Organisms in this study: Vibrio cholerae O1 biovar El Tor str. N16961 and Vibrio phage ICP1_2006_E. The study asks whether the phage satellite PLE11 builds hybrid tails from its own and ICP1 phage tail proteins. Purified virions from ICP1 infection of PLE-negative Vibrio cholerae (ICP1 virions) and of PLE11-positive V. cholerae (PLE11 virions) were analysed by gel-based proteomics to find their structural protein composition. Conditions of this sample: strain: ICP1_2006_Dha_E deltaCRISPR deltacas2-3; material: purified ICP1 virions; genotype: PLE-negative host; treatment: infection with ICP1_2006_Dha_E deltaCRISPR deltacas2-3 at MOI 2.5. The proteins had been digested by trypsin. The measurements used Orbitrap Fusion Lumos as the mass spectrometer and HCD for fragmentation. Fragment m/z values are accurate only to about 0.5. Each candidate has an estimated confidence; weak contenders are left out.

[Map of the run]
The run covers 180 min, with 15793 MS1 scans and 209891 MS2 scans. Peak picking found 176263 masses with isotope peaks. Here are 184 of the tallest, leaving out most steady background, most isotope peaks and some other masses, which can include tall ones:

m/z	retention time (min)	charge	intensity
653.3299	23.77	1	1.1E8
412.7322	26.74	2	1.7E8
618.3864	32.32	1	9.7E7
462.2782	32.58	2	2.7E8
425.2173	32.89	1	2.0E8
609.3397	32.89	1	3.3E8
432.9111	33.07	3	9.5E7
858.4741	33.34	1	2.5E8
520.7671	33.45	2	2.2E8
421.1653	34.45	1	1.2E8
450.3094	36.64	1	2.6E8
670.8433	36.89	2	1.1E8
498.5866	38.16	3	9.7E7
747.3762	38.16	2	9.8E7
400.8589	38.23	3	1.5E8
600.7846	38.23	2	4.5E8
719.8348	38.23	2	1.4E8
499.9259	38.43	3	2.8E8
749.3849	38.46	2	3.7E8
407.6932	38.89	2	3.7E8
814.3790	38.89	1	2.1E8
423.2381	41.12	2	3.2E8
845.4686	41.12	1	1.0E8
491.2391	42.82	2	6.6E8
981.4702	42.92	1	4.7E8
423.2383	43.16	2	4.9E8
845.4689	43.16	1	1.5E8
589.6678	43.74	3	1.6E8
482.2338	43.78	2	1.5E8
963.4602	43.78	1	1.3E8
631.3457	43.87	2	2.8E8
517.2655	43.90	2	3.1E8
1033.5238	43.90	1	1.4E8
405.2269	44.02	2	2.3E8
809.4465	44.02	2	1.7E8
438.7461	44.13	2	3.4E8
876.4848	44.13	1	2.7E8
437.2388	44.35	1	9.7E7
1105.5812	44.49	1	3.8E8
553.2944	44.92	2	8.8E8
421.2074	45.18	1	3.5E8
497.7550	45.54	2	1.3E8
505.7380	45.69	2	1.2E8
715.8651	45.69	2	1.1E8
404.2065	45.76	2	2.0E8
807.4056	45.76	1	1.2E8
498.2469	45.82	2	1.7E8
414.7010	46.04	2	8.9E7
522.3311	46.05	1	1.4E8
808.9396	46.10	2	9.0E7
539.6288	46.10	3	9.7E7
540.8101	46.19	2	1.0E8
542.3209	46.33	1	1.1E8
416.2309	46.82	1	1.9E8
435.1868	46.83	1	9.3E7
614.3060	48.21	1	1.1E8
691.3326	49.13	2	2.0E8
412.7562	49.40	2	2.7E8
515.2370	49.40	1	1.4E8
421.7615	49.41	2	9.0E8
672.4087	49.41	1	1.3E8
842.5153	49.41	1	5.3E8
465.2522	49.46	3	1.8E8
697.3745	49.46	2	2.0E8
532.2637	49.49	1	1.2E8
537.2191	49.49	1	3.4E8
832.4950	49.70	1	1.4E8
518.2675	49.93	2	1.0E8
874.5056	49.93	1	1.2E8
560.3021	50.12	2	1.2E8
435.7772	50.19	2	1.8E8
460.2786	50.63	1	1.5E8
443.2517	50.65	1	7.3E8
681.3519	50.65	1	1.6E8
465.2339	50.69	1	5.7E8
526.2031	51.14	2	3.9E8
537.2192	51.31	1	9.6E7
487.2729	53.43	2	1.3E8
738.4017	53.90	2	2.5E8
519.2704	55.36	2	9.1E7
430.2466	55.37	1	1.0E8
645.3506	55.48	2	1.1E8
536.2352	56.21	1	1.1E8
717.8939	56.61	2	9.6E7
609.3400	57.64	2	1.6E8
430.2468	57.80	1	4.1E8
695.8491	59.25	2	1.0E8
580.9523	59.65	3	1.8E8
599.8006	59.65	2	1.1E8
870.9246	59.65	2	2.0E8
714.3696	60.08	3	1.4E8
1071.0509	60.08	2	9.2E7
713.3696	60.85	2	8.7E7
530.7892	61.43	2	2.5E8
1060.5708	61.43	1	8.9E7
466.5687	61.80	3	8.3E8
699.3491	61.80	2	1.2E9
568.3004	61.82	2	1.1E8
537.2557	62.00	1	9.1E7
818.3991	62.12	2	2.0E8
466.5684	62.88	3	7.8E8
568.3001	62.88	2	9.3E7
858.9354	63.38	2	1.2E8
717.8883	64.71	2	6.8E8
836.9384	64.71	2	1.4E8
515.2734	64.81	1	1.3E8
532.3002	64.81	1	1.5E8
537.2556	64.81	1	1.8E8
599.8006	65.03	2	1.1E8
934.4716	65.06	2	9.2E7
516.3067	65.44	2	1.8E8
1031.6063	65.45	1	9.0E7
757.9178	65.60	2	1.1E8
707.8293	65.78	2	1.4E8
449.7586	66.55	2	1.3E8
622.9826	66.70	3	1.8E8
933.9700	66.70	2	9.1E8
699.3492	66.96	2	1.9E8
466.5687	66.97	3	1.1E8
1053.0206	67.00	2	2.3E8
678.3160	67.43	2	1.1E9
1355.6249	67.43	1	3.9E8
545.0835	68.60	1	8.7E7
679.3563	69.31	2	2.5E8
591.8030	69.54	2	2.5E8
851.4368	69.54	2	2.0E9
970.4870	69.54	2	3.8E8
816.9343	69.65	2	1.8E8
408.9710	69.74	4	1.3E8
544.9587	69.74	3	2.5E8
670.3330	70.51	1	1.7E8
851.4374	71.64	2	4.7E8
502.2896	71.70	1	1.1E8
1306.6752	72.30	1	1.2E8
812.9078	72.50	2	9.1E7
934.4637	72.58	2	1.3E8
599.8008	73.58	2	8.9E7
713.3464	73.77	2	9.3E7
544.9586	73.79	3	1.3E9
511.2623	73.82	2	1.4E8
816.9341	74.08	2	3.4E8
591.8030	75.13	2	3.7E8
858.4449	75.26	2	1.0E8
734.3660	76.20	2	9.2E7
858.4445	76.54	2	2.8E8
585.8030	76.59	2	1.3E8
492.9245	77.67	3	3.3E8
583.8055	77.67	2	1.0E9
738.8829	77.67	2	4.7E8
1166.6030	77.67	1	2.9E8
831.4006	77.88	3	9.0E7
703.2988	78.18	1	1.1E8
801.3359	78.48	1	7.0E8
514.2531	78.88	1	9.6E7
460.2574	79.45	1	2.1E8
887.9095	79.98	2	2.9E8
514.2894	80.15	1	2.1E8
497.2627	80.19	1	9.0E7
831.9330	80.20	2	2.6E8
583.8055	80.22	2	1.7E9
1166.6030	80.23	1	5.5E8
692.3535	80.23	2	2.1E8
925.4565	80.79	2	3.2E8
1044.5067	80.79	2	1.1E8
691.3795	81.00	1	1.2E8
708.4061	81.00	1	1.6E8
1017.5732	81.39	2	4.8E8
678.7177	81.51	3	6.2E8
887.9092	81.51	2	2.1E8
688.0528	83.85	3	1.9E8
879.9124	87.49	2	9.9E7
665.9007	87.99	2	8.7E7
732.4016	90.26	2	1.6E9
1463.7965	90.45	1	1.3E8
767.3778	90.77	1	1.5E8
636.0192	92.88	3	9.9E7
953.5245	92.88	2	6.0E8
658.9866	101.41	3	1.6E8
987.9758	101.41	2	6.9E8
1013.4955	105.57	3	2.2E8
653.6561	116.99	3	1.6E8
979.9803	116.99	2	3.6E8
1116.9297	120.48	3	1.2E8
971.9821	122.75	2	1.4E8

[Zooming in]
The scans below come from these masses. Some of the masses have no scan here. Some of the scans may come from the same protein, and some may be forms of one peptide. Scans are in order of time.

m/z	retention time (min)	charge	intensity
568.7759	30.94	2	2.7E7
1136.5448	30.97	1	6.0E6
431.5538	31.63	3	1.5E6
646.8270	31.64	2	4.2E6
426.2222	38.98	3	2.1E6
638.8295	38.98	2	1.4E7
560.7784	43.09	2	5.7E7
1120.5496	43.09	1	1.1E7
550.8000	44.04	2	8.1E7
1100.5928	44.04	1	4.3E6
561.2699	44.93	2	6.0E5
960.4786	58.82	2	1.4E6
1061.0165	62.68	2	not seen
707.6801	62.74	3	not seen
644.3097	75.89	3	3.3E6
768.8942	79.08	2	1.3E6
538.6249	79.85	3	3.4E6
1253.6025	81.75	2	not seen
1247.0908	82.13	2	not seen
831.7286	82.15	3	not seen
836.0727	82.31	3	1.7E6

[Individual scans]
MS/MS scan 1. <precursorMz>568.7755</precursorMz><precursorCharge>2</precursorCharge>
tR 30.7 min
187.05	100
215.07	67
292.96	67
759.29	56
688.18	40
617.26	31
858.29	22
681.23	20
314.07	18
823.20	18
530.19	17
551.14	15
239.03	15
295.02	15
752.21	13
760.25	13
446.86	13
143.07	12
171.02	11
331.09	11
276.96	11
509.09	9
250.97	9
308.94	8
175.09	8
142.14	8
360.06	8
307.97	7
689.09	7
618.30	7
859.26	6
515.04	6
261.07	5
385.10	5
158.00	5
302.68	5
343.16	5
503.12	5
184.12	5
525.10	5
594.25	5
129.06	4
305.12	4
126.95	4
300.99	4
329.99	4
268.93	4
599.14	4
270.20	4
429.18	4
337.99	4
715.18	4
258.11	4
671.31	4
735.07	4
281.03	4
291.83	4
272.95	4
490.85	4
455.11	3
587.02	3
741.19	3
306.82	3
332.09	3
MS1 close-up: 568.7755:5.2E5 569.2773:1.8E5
Peak assignments: y1 (175.09) | y3 (360.06) | y5 (594.25) | y6 (681.23) | y7 (752.21) | y8 (823.20) | b2 (215.07) | b3 (314.07) | b4 (385.10) | y1-NH3 (158.00) | y3-NH3 (343.16) | y4-H2O (429.18) | b6-H2O (525.10) | b8-H2O (759.29) | a2 (187.05) | b8-H2O 13C (760.25)
Best hit: DVVAASM(ox)SNAR
Probability correct: 99%
From: Uncharacterized protein ORF70 (ORF70, F1D192, Vibrio phage ICP1)

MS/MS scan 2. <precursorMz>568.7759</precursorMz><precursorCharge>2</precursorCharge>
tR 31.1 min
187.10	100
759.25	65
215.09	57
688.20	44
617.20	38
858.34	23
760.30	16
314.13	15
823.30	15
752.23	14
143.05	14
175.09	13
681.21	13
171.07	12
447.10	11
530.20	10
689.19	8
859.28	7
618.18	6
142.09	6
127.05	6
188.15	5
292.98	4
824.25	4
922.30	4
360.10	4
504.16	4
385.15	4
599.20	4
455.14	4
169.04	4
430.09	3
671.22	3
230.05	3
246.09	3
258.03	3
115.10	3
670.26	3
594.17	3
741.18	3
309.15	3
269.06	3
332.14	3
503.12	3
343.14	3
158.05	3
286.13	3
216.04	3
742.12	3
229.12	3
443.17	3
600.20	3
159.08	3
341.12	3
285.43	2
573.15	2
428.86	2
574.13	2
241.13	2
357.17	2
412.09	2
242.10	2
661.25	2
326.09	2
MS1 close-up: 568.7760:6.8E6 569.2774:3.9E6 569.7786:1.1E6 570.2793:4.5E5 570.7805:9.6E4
Same precursor as scan 1 and at about the same time. Shared peaks include that scan's b3, b4, y1, y3, y5, y6, y7 and y8.
Peak assignments: y1 (175.09) | y2 (246.09) | y3 (360.10) | y4 (447.10) | y5 (594.17) | y6 (681.21) | y6^2+ (341.12) | y7 (752.23) | y8 (823.30) | y8^2+ (412.09) | y9 (922.30) | b2 (215.09) | b3 (314.13) | b4 (385.15) | y1-NH3 (158.05) | y2-NH3 (229.12) | y3-NH3 (343.14) | y4-NH3 (430.09) | b8-H2O (759.25) | a2 (187.10) | a3 (286.13) | a4 (357.17) | b8-H2O 13C (760.30) | y8 13C (824.25)
Best hit: DVVAASM(ox)SNAR
Probability correct: 99%
From: Uncharacterized protein ORF70 (ORF70, F1D192, Vibrio phage ICP1)

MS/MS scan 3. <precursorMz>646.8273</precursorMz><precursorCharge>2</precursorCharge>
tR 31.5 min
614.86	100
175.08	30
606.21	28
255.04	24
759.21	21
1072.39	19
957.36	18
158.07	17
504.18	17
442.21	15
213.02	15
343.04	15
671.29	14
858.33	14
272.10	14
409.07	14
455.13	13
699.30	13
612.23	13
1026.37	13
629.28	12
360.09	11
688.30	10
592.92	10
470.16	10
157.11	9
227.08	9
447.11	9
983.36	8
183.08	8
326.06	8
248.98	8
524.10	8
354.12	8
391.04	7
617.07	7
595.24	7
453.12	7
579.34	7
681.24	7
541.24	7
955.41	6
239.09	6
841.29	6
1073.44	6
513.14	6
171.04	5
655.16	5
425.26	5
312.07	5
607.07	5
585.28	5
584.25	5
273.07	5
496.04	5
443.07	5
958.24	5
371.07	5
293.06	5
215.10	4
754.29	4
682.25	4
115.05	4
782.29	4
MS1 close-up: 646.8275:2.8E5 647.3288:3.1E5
Relative to scan 2, the neutral mass is about 156.10 Da heavier. Shared peaks include that scan's y1, y3 and y4. Moved by the same mass: that scan's b2 to 371.07 (b3 here), b3 to 470.16 (b4 here), b4 to 541.24 (b5 here).
Peak assignments: y1 (175.08) | y3 (360.09) | y4 (447.11) | b2 (272.10) | b3 (371.07) | b4 (470.16) | b5 (541.24) | b6 (612.23) | b7 (699.30) | y1-H2O (157.11) | y1-NH3 (158.07) | b2-NH3 (255.04) | b3-NH3 (354.12) | b4-NH3 (453.12) | b6-NH3 (595.24) | a4 (442.21) | a5 (513.14) | a6 (584.25) | a7 (671.29) | a3 or y3-NH3 (343.04)
Best hit: RDVVAASM(ox)SNAR
Probability correct: 99%
From: Uncharacterized protein ORF70 (ORF70, F1D192, Vibrio phage ICP1)

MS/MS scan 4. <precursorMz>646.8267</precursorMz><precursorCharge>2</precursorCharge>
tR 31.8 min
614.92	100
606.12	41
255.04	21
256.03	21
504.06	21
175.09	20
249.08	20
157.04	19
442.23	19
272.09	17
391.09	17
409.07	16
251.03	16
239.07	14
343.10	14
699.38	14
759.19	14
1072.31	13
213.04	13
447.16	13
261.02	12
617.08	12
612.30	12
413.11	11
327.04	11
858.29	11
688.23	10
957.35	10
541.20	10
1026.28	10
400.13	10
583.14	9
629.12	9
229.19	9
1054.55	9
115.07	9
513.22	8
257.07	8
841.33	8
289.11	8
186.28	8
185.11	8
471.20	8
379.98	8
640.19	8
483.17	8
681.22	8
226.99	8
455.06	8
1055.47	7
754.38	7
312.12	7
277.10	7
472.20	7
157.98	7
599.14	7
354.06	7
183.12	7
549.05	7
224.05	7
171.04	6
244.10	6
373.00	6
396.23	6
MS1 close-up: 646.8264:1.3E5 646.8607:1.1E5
Same precursor as scan 3 and at about the same time. The peaks in common include that scan's b2, b5, b6, b7, y1 and y4.
Peak assignments: y1 (175.09) | y4 (447.16) | y6 (681.22) | b2 (272.09) | b5 (541.20) | b6 (612.30) | b7 (699.38) | y1-H2O (157.04) | y2-NH3 (229.19) | b2-NH3 (255.04) | b3-NH3 (354.06) | a2 (244.10) | a4 (442.23) | a5 (513.22) | a3 or y3-NH3 (343.10)
Best hit: RDVVAASM(ox)SNAR
Probability correct: 90%
From: Uncharacterized protein ORF70 (ORF70, F1D192, Vibrio phage ICP1)

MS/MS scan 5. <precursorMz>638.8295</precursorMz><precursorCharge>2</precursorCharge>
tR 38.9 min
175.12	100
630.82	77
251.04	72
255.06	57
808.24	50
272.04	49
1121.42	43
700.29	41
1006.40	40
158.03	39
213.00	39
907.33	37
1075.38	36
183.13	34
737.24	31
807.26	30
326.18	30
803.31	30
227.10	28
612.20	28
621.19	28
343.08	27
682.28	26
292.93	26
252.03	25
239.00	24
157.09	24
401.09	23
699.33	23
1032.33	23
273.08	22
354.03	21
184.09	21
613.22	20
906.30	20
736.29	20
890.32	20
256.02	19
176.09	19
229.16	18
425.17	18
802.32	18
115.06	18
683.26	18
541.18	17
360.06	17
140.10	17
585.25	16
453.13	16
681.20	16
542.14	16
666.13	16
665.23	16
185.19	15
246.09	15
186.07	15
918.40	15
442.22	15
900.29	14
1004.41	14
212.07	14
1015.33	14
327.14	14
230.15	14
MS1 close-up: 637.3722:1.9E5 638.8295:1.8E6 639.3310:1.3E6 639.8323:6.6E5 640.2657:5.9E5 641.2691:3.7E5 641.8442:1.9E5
Against scan 4, the neutral mass is about 15.99 Da lighter. The peaks in common include scan 4's b2, b5, b6, b7 and y1. Moved by the same mass: scan 4's y6 to 665.23.
Peak assignments: y1 (175.12) | y2 (246.09) | y3 (360.06) | y6 (665.23) | y7 (736.29) | y8 (807.26) | y9 (906.30) | b2 (272.04) | b5 (541.18) | b6 (612.20) | b7 (699.33) | y1-H2O (157.09) | b2-NH3 (255.06) | b3-NH3 (354.03) | b4-NH3 (453.13) | b7-H2O (681.20) | b7-NH3 (682.28) | b9-NH3 (900.29) | a4 (442.22) | a3 or y3-NH3 (343.08)
Best hit: RDVVAASMSNAR
Probability correct: 99%
From: Uncharacterized protein ORF70 (ORF70, F1D192, Vibrio phage ICP1)

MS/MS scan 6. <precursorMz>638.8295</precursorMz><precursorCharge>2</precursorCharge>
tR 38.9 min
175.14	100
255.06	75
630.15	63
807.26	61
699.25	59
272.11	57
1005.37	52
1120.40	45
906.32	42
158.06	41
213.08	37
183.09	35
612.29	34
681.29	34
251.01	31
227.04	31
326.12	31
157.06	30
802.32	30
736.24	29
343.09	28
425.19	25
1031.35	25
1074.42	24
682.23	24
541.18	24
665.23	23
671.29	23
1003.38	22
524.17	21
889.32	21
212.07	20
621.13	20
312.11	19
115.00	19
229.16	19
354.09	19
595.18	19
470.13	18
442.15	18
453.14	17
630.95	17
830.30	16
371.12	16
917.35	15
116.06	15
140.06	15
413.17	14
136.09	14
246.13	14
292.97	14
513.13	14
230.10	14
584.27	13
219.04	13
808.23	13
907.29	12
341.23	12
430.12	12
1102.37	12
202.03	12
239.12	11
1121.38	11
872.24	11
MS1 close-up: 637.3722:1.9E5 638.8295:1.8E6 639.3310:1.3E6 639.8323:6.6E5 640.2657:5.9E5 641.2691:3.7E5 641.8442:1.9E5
Same precursor as scan 5 and at about the same time. Recurring here: that scan's b6, b7, y1, y2, y6, y7, y8 and y9.
Peak assignments: y1 (175.14) | y2 (246.13) | y6 (665.23) | y7 (736.24) | y8 (807.26) | y9 (906.32) | y10 (1005.37) | y11 (1120.40) | b2 (272.11) | b3 (371.12) | b4 (470.13) | b5 (541.18) | b6 (612.29) | b7 (699.25) | b8 (830.30) | b9 (917.35) | b10 (1031.35) | b11 (1102.37) | y1-H2O (157.06) | y4-NH3 (430.12) | b2-NH3 (255.06) | b3-NH3 (354.09) | b4-NH3 (453.14) | b5-NH3 (524.17) | b6-NH3 (595.18) | b7-H2O (681.29) | a4 (442.15) | a5 (513.13) | a6 (584.27) | a7 (671.29) | a8 (802.32) | a10 (1003.38) | a11 (1074.42) | a3 or y3-NH3 (343.09) | y9-NH3 or a9 (889.32) | precursor-H2O^2+ (630.15) | y8 13C (808.23) | y9 13C (907.29) | y11 13C (1121.38)
Best hit: RDVVAASMSNAR
Probability correct: 99%
From: Uncharacterized protein ORF70 (ORF70, F1D192, Vibrio phage ICP1)

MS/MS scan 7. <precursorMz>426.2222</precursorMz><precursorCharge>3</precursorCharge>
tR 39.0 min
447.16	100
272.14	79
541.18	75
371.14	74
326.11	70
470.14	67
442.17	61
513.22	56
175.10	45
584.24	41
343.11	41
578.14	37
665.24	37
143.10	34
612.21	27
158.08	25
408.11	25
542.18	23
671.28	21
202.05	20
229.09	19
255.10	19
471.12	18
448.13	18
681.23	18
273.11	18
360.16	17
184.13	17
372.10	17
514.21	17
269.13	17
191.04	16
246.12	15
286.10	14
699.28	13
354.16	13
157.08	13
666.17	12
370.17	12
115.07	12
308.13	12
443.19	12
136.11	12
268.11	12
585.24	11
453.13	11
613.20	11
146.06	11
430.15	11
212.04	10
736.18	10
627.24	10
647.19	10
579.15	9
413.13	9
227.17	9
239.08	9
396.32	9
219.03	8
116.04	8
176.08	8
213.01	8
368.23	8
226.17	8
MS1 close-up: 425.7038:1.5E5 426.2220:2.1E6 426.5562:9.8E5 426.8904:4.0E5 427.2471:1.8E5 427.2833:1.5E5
Same neutral mass as scan 5, at another charge and at about the same time. Recurring here: scan 5's b5, b6, b7, y1, y2, y3, y6 and y7.
Peak assignments: y1 (175.10) | y2 (246.12) | y3 (360.16) | y4 (447.16) | y5 (578.14) | y6 (665.24) | y7 (736.18) | b2 (272.14) | b3 (371.14) | b4 (470.14) | b5 (541.18) | b6 (612.21) | b7 (699.28) | y1-H2O (157.08) | y2-NH3 (229.09) | y4-NH3 (430.15) | a3 (343.11) | b3 13C (372.10) | y4 13C (448.13) | b4 13C (471.12) | b5 13C (542.18) | y5 13C (579.15) | b6 13C (613.20) | y6 13C (666.17)
Best hit: RDVVAASMSNAR
Probability correct: 99%
From: Uncharacterized protein ORF70 (ORF70, F1D192, Vibrio phage ICP1)

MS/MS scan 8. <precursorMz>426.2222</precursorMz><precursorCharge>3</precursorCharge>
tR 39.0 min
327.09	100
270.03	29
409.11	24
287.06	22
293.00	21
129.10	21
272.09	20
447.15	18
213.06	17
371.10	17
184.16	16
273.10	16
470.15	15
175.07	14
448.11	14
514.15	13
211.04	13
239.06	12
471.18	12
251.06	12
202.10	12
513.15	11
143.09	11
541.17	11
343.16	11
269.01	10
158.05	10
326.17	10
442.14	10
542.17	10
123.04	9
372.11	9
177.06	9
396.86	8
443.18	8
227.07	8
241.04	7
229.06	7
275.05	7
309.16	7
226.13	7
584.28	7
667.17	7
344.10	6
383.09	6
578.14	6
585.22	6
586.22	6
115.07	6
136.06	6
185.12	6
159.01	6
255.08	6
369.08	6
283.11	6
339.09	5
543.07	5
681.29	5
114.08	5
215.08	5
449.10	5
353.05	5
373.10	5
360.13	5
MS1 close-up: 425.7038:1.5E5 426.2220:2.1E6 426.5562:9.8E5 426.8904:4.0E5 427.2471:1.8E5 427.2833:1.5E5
The same precursor as scan 7 and at about the same time. Shared peaks include that scan's b2, b3, b4, b5, y1, y3, y4 and y5.
Peak assignments: y1 (175.07) | y3 (360.13) | y4 (447.15) | y5 (578.14) | b2 (272.09) | b3 (371.10) | b4 (470.15) | b5 (541.17) | y1-NH3 (158.05) | y2-NH3 (229.06) | b7-H2O (681.29) | a1 (129.10) | a3 (343.16)
Best hit: RDVVAASMSNAR
Probability correct: 99%
From: Uncharacterized protein ORF70 (ORF70, F1D192, Vibrio phage ICP1)

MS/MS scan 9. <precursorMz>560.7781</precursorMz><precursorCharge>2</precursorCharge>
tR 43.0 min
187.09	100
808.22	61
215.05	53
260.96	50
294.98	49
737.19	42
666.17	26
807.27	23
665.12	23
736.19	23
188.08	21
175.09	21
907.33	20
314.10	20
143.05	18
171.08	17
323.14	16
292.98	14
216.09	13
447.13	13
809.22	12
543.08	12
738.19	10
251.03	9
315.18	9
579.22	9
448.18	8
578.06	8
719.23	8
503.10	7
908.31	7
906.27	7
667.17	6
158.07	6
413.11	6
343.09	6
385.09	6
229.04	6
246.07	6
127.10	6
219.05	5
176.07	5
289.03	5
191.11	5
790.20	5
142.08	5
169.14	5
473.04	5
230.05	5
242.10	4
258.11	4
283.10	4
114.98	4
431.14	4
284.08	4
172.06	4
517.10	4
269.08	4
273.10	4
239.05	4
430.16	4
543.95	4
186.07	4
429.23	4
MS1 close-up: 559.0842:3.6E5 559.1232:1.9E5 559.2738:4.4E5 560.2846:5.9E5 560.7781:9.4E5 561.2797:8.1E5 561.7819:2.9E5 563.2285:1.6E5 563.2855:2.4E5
Compared with scan 1, this peptide measures about 15.99 Da lighter. Recurring here: that scan's b2, b3, b4 and y1. Shifted by that mass: that scan's y5 to 578.06, y6 to 665.12, y7 to 736.19, y8 to 807.27.
Peak assignments: y1 (175.09) | y2 (246.07) | y4 (447.13) | y5 (578.06) | y6 (665.12) | y7 (736.19) | y8 (807.27) | y9 (906.27) | b2 (215.05) | b3 (314.10) | b4 (385.09) | b6 (543.08) | y1-NH3 (158.07) | y2-NH3 (229.04) | y3-NH3 (343.09) | y4-NH3 (430.16) | y7-NH3 (719.23) | y8-NH3 (790.20) | a2 (187.09) | b6 13C (543.95)
Best hit: DVVAASMSNAR
Probability correct: 99%
From: Uncharacterized protein ORF70 (ORF70, F1D192, Vibrio phage ICP1)

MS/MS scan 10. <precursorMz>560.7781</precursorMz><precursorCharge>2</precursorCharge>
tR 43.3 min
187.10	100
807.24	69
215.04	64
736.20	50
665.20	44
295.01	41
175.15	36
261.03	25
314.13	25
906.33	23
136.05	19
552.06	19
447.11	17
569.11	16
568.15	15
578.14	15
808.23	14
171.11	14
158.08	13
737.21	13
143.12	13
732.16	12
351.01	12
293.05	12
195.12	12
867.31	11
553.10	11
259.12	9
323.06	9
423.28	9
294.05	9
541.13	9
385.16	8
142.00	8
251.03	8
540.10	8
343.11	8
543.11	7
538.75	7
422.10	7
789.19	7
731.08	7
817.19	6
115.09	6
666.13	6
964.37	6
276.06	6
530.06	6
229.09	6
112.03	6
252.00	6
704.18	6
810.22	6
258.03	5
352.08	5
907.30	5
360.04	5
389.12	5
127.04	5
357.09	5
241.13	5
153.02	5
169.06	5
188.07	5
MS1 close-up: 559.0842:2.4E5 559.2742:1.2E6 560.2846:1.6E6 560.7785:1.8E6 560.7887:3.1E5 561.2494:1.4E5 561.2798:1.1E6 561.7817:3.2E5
Same precursor as scan 9 and at about the same time. The peaks in common include that scan's b6, y1, y4, y5, y6, y7, y8 and y9.
Peak assignments: y1 (175.15) | y3 (360.04) | y4 (447.11) | y5 (578.14) | y6 (665.20) | y7 (736.20) | y8 (807.24) | y9 (906.33) | b2 (215.04) | b3 (314.13) | b4 (385.16) | b6 (543.11) | y1-NH3 (158.08) | y2-NH3 (229.09) | y3-NH3 (343.11) | y8-H2O (789.19) | a2 (187.10) | a4 (357.09) | y6 13C (666.13) | y7 13C (737.21) | y8 13C (808.23) | y9 13C (907.30)
Best hit: DVVAASMSNAR
Probability correct: 99%
From: Uncharacterized protein ORF70 (ORF70, F1D192, Vibrio phage ICP1)

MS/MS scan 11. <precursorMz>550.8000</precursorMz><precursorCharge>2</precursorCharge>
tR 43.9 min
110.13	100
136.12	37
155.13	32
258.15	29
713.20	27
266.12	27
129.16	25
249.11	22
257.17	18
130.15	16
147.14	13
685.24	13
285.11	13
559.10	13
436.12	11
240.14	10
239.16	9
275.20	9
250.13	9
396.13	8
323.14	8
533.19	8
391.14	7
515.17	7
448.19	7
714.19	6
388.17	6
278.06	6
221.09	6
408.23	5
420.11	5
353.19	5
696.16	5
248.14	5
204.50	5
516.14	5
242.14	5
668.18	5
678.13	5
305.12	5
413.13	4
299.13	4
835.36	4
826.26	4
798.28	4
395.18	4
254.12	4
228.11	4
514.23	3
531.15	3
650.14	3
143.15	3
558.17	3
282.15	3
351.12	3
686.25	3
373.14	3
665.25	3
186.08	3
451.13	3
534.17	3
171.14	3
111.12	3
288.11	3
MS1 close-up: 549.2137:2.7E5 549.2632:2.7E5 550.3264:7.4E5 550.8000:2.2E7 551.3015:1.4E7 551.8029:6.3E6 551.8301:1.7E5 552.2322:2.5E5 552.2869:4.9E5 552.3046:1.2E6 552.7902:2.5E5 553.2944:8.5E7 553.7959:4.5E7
Peak assignments: y1 (147.14) | y2 (275.20) | y3 (388.17) | b2 (266.12) | b3 (323.14) | b4 (436.12) | b6 (713.20) | y1-H2O (129.16) | y2-H2O (257.17) | y2-NH3 (258.15) | b2-H2O (248.14) | b2-NH3 (249.11) | b3-H2O (305.12) | b5-NH3 (533.19) | a4 (408.23) | Y immonium (136.12) | b5-NH3 13C (534.17) | b6 13C (714.19)
Best hit: HQGINYLQK
Probability correct: 99%
From: Uncharacterized protein ORF70 (ORF70, F1D192, Vibrio phage ICP1)

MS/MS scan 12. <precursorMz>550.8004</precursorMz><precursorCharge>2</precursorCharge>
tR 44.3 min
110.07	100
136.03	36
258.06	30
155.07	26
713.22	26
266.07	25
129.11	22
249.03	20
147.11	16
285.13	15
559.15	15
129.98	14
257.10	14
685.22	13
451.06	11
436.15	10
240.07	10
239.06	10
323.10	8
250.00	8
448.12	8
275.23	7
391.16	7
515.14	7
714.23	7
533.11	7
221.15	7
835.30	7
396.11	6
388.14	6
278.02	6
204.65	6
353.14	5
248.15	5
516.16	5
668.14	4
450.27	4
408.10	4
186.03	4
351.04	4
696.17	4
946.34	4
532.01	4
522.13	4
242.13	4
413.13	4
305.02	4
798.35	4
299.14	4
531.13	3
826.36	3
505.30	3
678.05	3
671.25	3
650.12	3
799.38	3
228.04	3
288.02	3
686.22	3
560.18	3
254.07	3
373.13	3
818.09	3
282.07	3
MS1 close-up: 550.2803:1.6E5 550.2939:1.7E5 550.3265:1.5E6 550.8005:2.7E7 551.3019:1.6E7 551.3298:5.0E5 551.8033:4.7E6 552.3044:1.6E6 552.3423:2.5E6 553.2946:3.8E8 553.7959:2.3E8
Same precursor as scan 11 and at about the same time. The peaks in common include that scan's b2, b3, b4, b6, y1, y2 and y3.
Peak assignments: y1 (147.11) | y2 (275.23) | y3 (388.14) | b2 (266.07) | b3 (323.10) | b4 (436.15) | b6 (713.22) | b7 (826.36) | y1-H2O (129.11) | y2-H2O (257.10) | y2-NH3 (258.06) | b2-H2O (248.15) | b2-NH3 (249.03) | b3-H2O (305.02) | b5-NH3 (533.11) | b6-NH3 (696.17) | a7 (798.35) | Y immonium (136.03) | b6 13C (714.23)
Best hit: HQGINYLQK
Probability correct: 99%
From: Uncharacterized protein ORF70 (ORF70, F1D192, Vibrio phage ICP1)

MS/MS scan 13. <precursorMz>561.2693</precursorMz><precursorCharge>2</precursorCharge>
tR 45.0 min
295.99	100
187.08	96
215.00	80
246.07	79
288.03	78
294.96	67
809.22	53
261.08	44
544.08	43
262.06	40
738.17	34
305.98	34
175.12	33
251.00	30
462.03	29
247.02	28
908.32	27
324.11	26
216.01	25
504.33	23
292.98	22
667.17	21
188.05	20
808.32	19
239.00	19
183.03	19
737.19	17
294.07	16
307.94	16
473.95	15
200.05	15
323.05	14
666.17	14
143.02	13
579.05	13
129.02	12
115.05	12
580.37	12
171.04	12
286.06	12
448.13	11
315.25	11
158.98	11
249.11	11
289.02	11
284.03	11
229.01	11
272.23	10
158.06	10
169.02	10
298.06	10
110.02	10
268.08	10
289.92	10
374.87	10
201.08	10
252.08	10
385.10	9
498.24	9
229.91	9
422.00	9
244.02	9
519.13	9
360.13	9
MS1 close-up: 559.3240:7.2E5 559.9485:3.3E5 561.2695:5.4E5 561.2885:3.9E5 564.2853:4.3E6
Relative to scan 9, the neutral mass is about 0.98 Da heavier. Shared peaks include that scan's b2, b4, y1 and y2.
Peak assignments: y1 (175.12) | y2 (246.07) | y4 (448.13) | y5 (579.05) | y6 (666.17) | y7 (737.19) | y8 (808.32) | b2 (215.00) | b4 (385.10) | y1-NH3 (158.06) | b3-H2O (295.99) | a2 (187.08) | a3 (286.06)
Best hit: DVVAASMSN(deam)AR
Probability correct: 95%
From: Uncharacterized protein ORF70 (ORF70, F1D192, Vibrio phage ICP1)

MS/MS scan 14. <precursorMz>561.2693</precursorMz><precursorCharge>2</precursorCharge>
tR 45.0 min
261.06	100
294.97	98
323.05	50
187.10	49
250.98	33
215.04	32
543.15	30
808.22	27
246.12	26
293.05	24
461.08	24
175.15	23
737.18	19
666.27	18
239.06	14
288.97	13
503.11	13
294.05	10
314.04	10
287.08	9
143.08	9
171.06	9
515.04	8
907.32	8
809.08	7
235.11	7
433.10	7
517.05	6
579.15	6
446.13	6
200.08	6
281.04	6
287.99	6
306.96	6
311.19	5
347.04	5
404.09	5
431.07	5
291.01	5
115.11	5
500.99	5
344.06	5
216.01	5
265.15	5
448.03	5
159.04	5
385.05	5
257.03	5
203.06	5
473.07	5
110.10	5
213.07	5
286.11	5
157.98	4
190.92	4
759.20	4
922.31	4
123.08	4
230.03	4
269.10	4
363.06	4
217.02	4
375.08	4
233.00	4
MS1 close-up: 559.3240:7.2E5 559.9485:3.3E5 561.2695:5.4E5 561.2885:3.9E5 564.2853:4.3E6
Same precursor as scan 13 and at about the same time. Shared peaks include that scan's b4, y1, y2, y4, y5, y6, y7 and y8.
Peak assignments: y1 (175.15) | y2 (246.12) | y4 (448.03) | y5 (579.15) | y6 (666.27) | y7 (737.18) | y8 (808.22) | y9 (907.32) | b2 (215.04) | b3 (314.04) | b4 (385.05) | b6 (543.15) | y1-NH3 (157.98) | y3-NH3 (344.06) | y4-NH3 (431.07) | a2 (187.10) | a3 (286.11) | y8 13C (809.08)
Best hit: DVVAASMSN(deam)AR
Probability correct: 95%
From: Uncharacterized protein ORF70 (ORF70, F1D192, Vibrio phage ICP1)

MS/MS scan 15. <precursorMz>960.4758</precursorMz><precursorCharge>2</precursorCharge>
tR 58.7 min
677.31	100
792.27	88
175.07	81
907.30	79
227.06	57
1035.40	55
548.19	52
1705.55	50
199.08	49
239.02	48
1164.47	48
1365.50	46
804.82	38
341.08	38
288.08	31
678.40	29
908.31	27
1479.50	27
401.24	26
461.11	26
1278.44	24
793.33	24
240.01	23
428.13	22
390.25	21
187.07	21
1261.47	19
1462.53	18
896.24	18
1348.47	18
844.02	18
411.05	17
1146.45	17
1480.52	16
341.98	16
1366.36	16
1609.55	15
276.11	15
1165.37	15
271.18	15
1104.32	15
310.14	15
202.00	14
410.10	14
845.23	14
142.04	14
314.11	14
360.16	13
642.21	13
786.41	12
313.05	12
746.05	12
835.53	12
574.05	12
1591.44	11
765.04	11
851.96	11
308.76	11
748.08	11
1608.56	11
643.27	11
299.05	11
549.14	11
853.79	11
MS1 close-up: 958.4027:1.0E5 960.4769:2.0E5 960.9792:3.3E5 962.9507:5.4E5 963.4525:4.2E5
Peak assignments: y1 (175.07) | y2 (288.08) | y3 (401.24) | y4 (548.19) | y5 (677.31) | y6 (792.27) | y7 (907.30) | y8 (1035.40) | y9 (1164.47) | y10 (1278.44) | y11 (1365.50) | y12 (1479.50) | y13 (1608.56) | y13^2+ (804.82) | y14 (1705.55) | y14^2+ (853.79) | b6 (642.21) | y9-H2O (1146.45) | y10-NH3 (1261.47) | y11-NH3 (1348.47) | y12-NH3 (1462.53) | a2 (187.07) | y4 13C (549.14) | y5 13C (678.40) | y6 13C (793.33) | y7 13C (908.31) | y9 13C (1165.37) | y11 13C (1366.36) | y12 13C (1480.52)
Best hit: ITPENSNEKDDEFIIR
Probability correct: 99%
From: Uncharacterized protein ORF70 (ORF70, F1D192, Vibrio phage ICP1)

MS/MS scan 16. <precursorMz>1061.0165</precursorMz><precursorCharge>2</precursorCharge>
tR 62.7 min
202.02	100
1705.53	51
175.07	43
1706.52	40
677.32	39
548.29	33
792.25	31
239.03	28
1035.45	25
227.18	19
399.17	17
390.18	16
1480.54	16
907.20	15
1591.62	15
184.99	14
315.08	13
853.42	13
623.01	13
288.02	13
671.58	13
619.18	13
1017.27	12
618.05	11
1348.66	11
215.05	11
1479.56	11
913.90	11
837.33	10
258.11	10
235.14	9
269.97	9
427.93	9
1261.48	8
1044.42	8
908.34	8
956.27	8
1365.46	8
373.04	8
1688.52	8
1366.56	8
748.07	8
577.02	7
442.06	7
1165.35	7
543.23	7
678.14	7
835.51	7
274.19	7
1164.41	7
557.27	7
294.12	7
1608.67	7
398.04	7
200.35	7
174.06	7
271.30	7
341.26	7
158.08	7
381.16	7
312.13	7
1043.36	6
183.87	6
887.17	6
Compared with scan 15, the neutral mass is about 201.08 Da heavier. Recurring here: that scan's y7, y8, y9, y11, y12, y13, y14 and y14^2+.
Peak assignments: y1 (175.07) | y2 (288.02) | y4 (548.29) | y5 (677.32) | y6 (792.25) | y7 (907.20) | y8 (1035.45) | y9 (1164.41) | y11 (1365.46) | y12 (1479.56) | y13 (1608.67) | y14 (1705.53) | y14^2+ (853.42) | b2 (202.02) | b3 (315.08) | y1-NH3 (158.08) | y10-NH3 (1261.48) | y13-NH3 (1591.62) | b2-H2O (183.87) | b2-NH3 (184.99) | b4-H2O (398.04) | b4-NH3 (399.17) | a2 (174.06) | y5 13C (678.14) | y7 13C (908.34) | y11 13C (1366.56) | y14 13C (1706.52)
Best hit: SNITPENSNEKDDEFIIR
Probability correct: 99%
From: Uncharacterized protein ORF70 (ORF70, F1D192, Vibrio phage ICP1)

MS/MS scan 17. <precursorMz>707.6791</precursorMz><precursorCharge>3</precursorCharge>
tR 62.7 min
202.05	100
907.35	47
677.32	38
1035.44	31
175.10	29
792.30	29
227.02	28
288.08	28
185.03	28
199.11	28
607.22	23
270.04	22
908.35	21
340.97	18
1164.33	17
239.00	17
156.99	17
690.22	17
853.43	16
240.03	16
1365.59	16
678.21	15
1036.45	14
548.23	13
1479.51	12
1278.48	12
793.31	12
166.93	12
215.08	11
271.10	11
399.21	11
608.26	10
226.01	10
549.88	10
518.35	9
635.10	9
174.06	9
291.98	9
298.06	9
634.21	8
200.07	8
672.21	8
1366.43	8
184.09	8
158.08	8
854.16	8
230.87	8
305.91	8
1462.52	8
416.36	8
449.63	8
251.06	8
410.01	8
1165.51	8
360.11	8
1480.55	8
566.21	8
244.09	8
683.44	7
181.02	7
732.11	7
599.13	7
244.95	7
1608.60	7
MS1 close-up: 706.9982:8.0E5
Same neutral mass as scan 16, in a different charge state and at about the same time. Recurring here: scan 16's y5, y6, y7, y8, y11, y12, y13 and y14^2+.
Peak assignments: y1 (175.10) | y2 (288.08) | y4 (548.23) | y5 (677.32) | y6 (792.30) | y7 (907.35) | y8 (1035.44) | y8^2+ (518.35) | y10 (1278.48) | y11 (1365.59) | y11^2+ (683.44) | y12 (1479.51) | y13 (1608.60) | y14^2+ (853.43) | b2 (202.05) | y1-H2O (156.99) | y2-H2O (270.04) | b2-NH3 (185.03) | b3-NH3 (298.06) | a2 (174.06) | y5 13C (678.21) | y6 13C (793.31) | y7 13C (908.35) | y8 13C (1036.45) | y11 13C (1366.43) | y12 13C (1480.55)
Best hit: SNITPENSNEKDDEFIIR
Probability correct: 99%
From: Uncharacterized protein ORF70 (ORF70, F1D192, Vibrio phage ICP1)

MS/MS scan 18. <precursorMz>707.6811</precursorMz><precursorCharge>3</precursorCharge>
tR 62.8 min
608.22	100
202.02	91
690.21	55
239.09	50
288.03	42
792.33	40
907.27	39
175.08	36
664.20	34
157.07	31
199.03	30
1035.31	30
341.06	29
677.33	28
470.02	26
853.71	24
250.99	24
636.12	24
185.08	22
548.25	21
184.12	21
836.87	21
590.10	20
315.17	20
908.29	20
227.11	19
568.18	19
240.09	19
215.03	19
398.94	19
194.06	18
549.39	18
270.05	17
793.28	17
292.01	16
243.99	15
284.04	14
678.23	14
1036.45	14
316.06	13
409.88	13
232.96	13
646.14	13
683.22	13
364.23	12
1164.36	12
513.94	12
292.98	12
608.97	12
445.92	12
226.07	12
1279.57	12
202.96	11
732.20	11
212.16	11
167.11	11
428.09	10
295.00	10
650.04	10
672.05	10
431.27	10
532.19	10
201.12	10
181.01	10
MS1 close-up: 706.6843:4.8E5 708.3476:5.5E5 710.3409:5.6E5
Same neutral mass as scan 16, in a different charge state and at about the same time. Recurring here: scan 16's y1, y2, y4, y5, y6, y7, y8 and y9.
Peak assignments: y1 (175.08) | y2 (288.03) | y3^2+ (201.12) | y4 (548.25) | y5 (677.33) | y6 (792.33) | y7 (907.27) | y8 (1035.31) | y9 (1164.36) | y11^2+ (683.22) | b2 (202.02) | b3 (315.17) | b11^2+ (608.22) | y1-H2O (157.07) | y5 13C (678.23) | y6 13C (793.28) | y7 13C (908.29) | y8 13C (1036.45)
Best hit: SNITPENSNEKDDEFIIR
Probability correct: 99%
From: Uncharacterized protein ORF70 (ORF70, F1D192, Vibrio phage ICP1)

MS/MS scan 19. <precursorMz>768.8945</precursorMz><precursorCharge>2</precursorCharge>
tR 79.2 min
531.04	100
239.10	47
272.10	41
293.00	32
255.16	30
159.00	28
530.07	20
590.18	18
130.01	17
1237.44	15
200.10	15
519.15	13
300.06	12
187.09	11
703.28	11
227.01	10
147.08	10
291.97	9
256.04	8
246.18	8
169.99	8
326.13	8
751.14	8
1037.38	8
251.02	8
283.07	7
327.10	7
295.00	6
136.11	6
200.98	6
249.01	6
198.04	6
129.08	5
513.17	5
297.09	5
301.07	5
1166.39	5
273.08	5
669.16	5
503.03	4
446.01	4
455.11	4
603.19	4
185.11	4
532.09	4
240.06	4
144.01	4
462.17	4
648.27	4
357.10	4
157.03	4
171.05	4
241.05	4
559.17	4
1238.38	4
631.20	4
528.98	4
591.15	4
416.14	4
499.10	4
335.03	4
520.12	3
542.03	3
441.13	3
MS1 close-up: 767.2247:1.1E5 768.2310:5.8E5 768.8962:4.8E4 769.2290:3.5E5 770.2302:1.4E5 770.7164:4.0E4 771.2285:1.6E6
Peak assignments: y1 (147.08) | y2 (246.18) | y4 (462.17) | y5 (519.15) | y6 (590.18) | y7 (703.28) | y10 (1037.38) | y11 (1166.39) | y12 (1237.44) | b2 (300.06) | y1-H2O (129.08) | y1-NH3 (130.01) | y3-H2O (357.10) | b2-NH3 (283.07) | a2 (272.10) | Y immonium (136.11) | y5 13C (520.12) | y6 13C (591.15) | y12 13C (1238.38)
Best hit: WLAEGNYLAGSEVK
Probability correct: 99%
From: Uncharacterized protein ORF70 (ORF70, F1D192, Vibrio phage ICP1)

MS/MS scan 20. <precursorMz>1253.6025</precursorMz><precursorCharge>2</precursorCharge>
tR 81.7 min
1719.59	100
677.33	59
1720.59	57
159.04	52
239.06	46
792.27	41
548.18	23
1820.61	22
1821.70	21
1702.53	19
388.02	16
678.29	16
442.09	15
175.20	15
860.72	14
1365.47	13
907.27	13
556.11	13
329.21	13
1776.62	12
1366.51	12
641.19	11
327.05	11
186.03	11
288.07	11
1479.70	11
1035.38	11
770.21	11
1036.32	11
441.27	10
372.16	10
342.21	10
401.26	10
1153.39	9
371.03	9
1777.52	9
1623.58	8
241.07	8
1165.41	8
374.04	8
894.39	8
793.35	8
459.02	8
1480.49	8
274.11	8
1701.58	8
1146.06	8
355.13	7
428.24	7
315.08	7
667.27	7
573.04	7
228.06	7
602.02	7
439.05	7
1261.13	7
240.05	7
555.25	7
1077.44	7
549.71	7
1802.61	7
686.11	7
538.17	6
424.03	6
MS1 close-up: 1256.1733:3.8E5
Compared with scan 18, the neutral mass is about 385.17 Da heavier. Recurring here: scan 18's y1, y2, y4, y5, y6, y7 and y8.
Peak assignments: y1 (175.20) | y2 (288.07) | y3 (401.26) | y4 (548.18) | y5 (677.33) | y6 (792.27) | y7 (907.27) | y8 (1035.38) | y11 (1365.47) | y12 (1479.70) | y14 (1719.59) | y14^2+ (860.72) | y15 (1820.61) | b2 (186.03) | b3 (372.16) | b4 (459.02) | b5 (573.04) | b6 (686.11) | y14-H2O (1701.58) | y14-NH3 (1702.53) | y15-H2O (1802.61) | b3-NH3 (355.13) | b4-NH3 (442.09) | b5-H2O (555.25) | b5-NH3 (556.11) | b7-NH3 (770.21) | W immonium (159.04) | y5 13C (678.29) | y6 13C (793.35) | y11 13C (1366.51) | y14 13C (1720.59) | y15 13C (1821.70)
Best hit: ANWSNITPE(me)NSNEKDDEFIIR
Probability correct: 85%
Also possible: something else (15%)
From: Uncharacterized protein ORF70 (ORF70, F1D192, Vibrio phage ICP1)

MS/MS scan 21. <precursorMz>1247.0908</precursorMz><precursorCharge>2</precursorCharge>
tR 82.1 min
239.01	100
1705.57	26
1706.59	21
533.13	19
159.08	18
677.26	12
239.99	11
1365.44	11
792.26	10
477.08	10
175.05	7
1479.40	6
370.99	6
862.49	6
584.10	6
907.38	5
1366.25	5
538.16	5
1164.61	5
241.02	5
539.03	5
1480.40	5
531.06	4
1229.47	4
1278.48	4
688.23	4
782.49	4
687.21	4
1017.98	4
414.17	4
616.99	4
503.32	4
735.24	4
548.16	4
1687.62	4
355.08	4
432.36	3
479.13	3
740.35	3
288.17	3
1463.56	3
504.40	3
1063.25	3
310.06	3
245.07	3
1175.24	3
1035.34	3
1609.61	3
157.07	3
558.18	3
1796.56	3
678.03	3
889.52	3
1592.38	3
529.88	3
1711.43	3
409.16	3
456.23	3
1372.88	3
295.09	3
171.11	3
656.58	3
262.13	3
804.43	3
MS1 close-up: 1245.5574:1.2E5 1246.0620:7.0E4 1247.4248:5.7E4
Compared with scan 20, this peptide measures about 13.02 Da lighter. The peaks in common include that scan's y1, y2, y4, y5, y6, y7, y8 and y11.
Peak assignments: y1 (175.05) | y2 (288.17) | y4 (548.16) | y5 (677.26) | y6 (792.26) | y7 (907.38) | y8 (1035.34) | y9 (1164.61) | y10 (1278.48) | y11 (1365.44) | y12^2+ (740.35) | y14 (1705.57) | y17^2+ (1017.98) | b6 (687.21) | y1-H2O (157.07) | y14-H2O (1687.62) | b3-NH3 (355.08) | W immonium (159.08) | y11 13C (1366.25) | y14 13C (1706.59)
Best hit: ANWSN(deam)ITPENSNEKDDEFIIR
Probability correct: 55%
Also possible: AN(deam)WSNITPENSNEKDDEFIIR (30%); ANWSNITPEN(deam)SNEKDDEFIIR (5%)
These differ only in where the modification sits.
From: Uncharacterized protein ORF70 (ORF70, F1D192, Vibrio phage ICP1)

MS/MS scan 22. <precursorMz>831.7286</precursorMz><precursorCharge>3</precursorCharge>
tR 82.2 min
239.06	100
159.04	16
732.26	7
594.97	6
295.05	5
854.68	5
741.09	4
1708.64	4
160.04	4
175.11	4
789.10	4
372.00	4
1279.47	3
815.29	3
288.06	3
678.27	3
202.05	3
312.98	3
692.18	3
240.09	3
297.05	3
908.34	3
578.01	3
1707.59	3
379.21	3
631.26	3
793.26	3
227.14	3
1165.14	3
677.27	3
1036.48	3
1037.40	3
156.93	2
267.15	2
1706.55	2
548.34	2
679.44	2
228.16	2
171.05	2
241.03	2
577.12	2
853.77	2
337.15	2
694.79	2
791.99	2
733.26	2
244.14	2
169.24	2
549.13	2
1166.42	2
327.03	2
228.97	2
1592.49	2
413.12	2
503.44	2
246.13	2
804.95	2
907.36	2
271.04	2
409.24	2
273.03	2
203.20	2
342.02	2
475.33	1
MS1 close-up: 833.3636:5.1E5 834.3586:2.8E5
Relative to scan 20, the neutral mass is about 13.03 Da lighter. The peaks in common include scan 20's b3, y1, y2, y4, y5 and y7. Shifted by that mass, divided by the ion's charge: scan 20's y14 to 1706.55, y14^2+ to 853.77.
Peak assignments: y1 (175.11) | y2 (288.06) | y4 (548.34) | y5 (677.27) | y7 (907.36) | y10 (1279.47) | y14 (1706.55) | y14^2+ (853.77) | b3 (372.00) | y1-H2O (156.93) | y10-H2O^2+ (631.26) | W immonium (159.04) | y14 13C (1707.59)
Best hit: ANWSNITPENSN(deam)EKDDEFIIR
Probability correct: 60%
Also possible: ANWSNITPEN(deam)SNEKDDEFIIR (20%); something else (20%)
These differ only in where the modification sits.
From: Uncharacterized protein ORF70 (ORF70, F1D192, Vibrio phage ICP1), if the peptide is right

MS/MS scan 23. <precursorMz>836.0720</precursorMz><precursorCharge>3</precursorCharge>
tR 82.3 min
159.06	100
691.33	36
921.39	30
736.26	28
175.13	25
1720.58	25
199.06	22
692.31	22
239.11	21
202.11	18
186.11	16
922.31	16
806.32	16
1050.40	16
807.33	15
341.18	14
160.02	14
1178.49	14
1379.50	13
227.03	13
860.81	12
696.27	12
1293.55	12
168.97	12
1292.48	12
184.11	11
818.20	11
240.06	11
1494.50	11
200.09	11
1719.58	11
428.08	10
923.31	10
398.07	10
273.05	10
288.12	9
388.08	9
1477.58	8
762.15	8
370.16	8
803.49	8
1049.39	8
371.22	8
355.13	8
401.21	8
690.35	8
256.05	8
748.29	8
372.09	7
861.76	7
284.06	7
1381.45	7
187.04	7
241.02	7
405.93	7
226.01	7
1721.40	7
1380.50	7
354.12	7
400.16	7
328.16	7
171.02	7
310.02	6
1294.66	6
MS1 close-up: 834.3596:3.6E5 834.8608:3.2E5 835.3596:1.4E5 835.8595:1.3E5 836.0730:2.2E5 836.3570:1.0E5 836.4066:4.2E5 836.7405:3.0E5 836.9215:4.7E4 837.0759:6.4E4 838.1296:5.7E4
The same neutral mass as scan 20, at another charge. A modification may sit on another residue here, which would move the fragments between the two sites. Recurring here: scan 20's b2, y1, y2, y3, y14 and y14^2+.
Peak assignments: y1 (175.13) | y2 (288.12) | y3 (401.21) | y5 (691.33) | y6 (806.32) | y7 (921.39) | y8 (1049.39) | y9 (1178.49) | y10 (1292.48) | y11 (1379.50) | y11^2+ (690.35) | y14 (1719.58) | y14^2+ (860.81) | b2 (186.11) | b2-NH3 (168.97) | b3-H2O (354.12) | b3-NH3 (355.13) | W immonium (159.06) | y7 13C (922.31) | y10 13C (1293.55) | y11 13C (1380.50)
Best hit: ANWSNITPENSNEKDDE(me)FIIR
Probability correct: 85%
Also possible: something else (15%)
From: Uncharacterized protein ORF70 (ORF70, F1D192, Vibrio phage ICP1)

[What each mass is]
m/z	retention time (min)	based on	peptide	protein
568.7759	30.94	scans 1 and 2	DVVAASM(ox)SNAR	ORF70
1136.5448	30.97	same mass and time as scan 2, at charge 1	DVVAASM(ox)SNAR	ORF70
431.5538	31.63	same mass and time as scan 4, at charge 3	RDVVAASM(ox)SNAR	ORF70
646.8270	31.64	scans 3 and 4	RDVVAASM(ox)SNAR	ORF70
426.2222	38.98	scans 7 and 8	RDVVAASMSNAR	ORF70
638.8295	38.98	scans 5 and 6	RDVVAASMSNAR	ORF70
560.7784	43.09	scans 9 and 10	DVVAASMSNAR	ORF70
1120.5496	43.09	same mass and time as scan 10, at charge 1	DVVAASMSNAR	ORF70
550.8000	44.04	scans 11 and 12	HQGINYLQK	ORF70
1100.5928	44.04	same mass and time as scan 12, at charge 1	HQGINYLQK	ORF70
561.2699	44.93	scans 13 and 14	DVVAASMSN(deam)AR	ORF70
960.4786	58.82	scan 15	ITPENSNEKDDEFIIR	ORF70
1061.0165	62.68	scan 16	SNITPENSNEKDDEFIIR	ORF70
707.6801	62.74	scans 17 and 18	SNITPENSNEKDDEFIIR	ORF70
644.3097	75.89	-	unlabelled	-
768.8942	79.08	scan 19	WLAEGNYLAGSEVK	ORF70
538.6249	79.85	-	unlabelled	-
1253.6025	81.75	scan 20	ANWSNITPE(me)NSNEKDDEFIIR	ORF70
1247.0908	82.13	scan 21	ANWSN(deam)ITPENSNEKDDEFIIR (site uncertain)	ORF70
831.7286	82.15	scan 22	ANWSNITPENSN(deam)EKDDEFIIR (uncertain)	ORF70, if the peptide is right
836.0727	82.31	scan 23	ANWSNITPENSNEKDDE(me)FIIR	ORF70

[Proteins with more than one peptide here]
- Scans 1, 2, 3, 4, 5, 6, 7, 8, 9, 10, 11, 12, 13, 14, 15, 16, 17, 18, 19, 20, 21 and 23: 7 peptides of Uncharacterized protein ORF70 (ORF70, F1D192, Vibrio phage ICP1). These scans cover residues 2-57 of its 355 residues. Scan 22 may belong here too.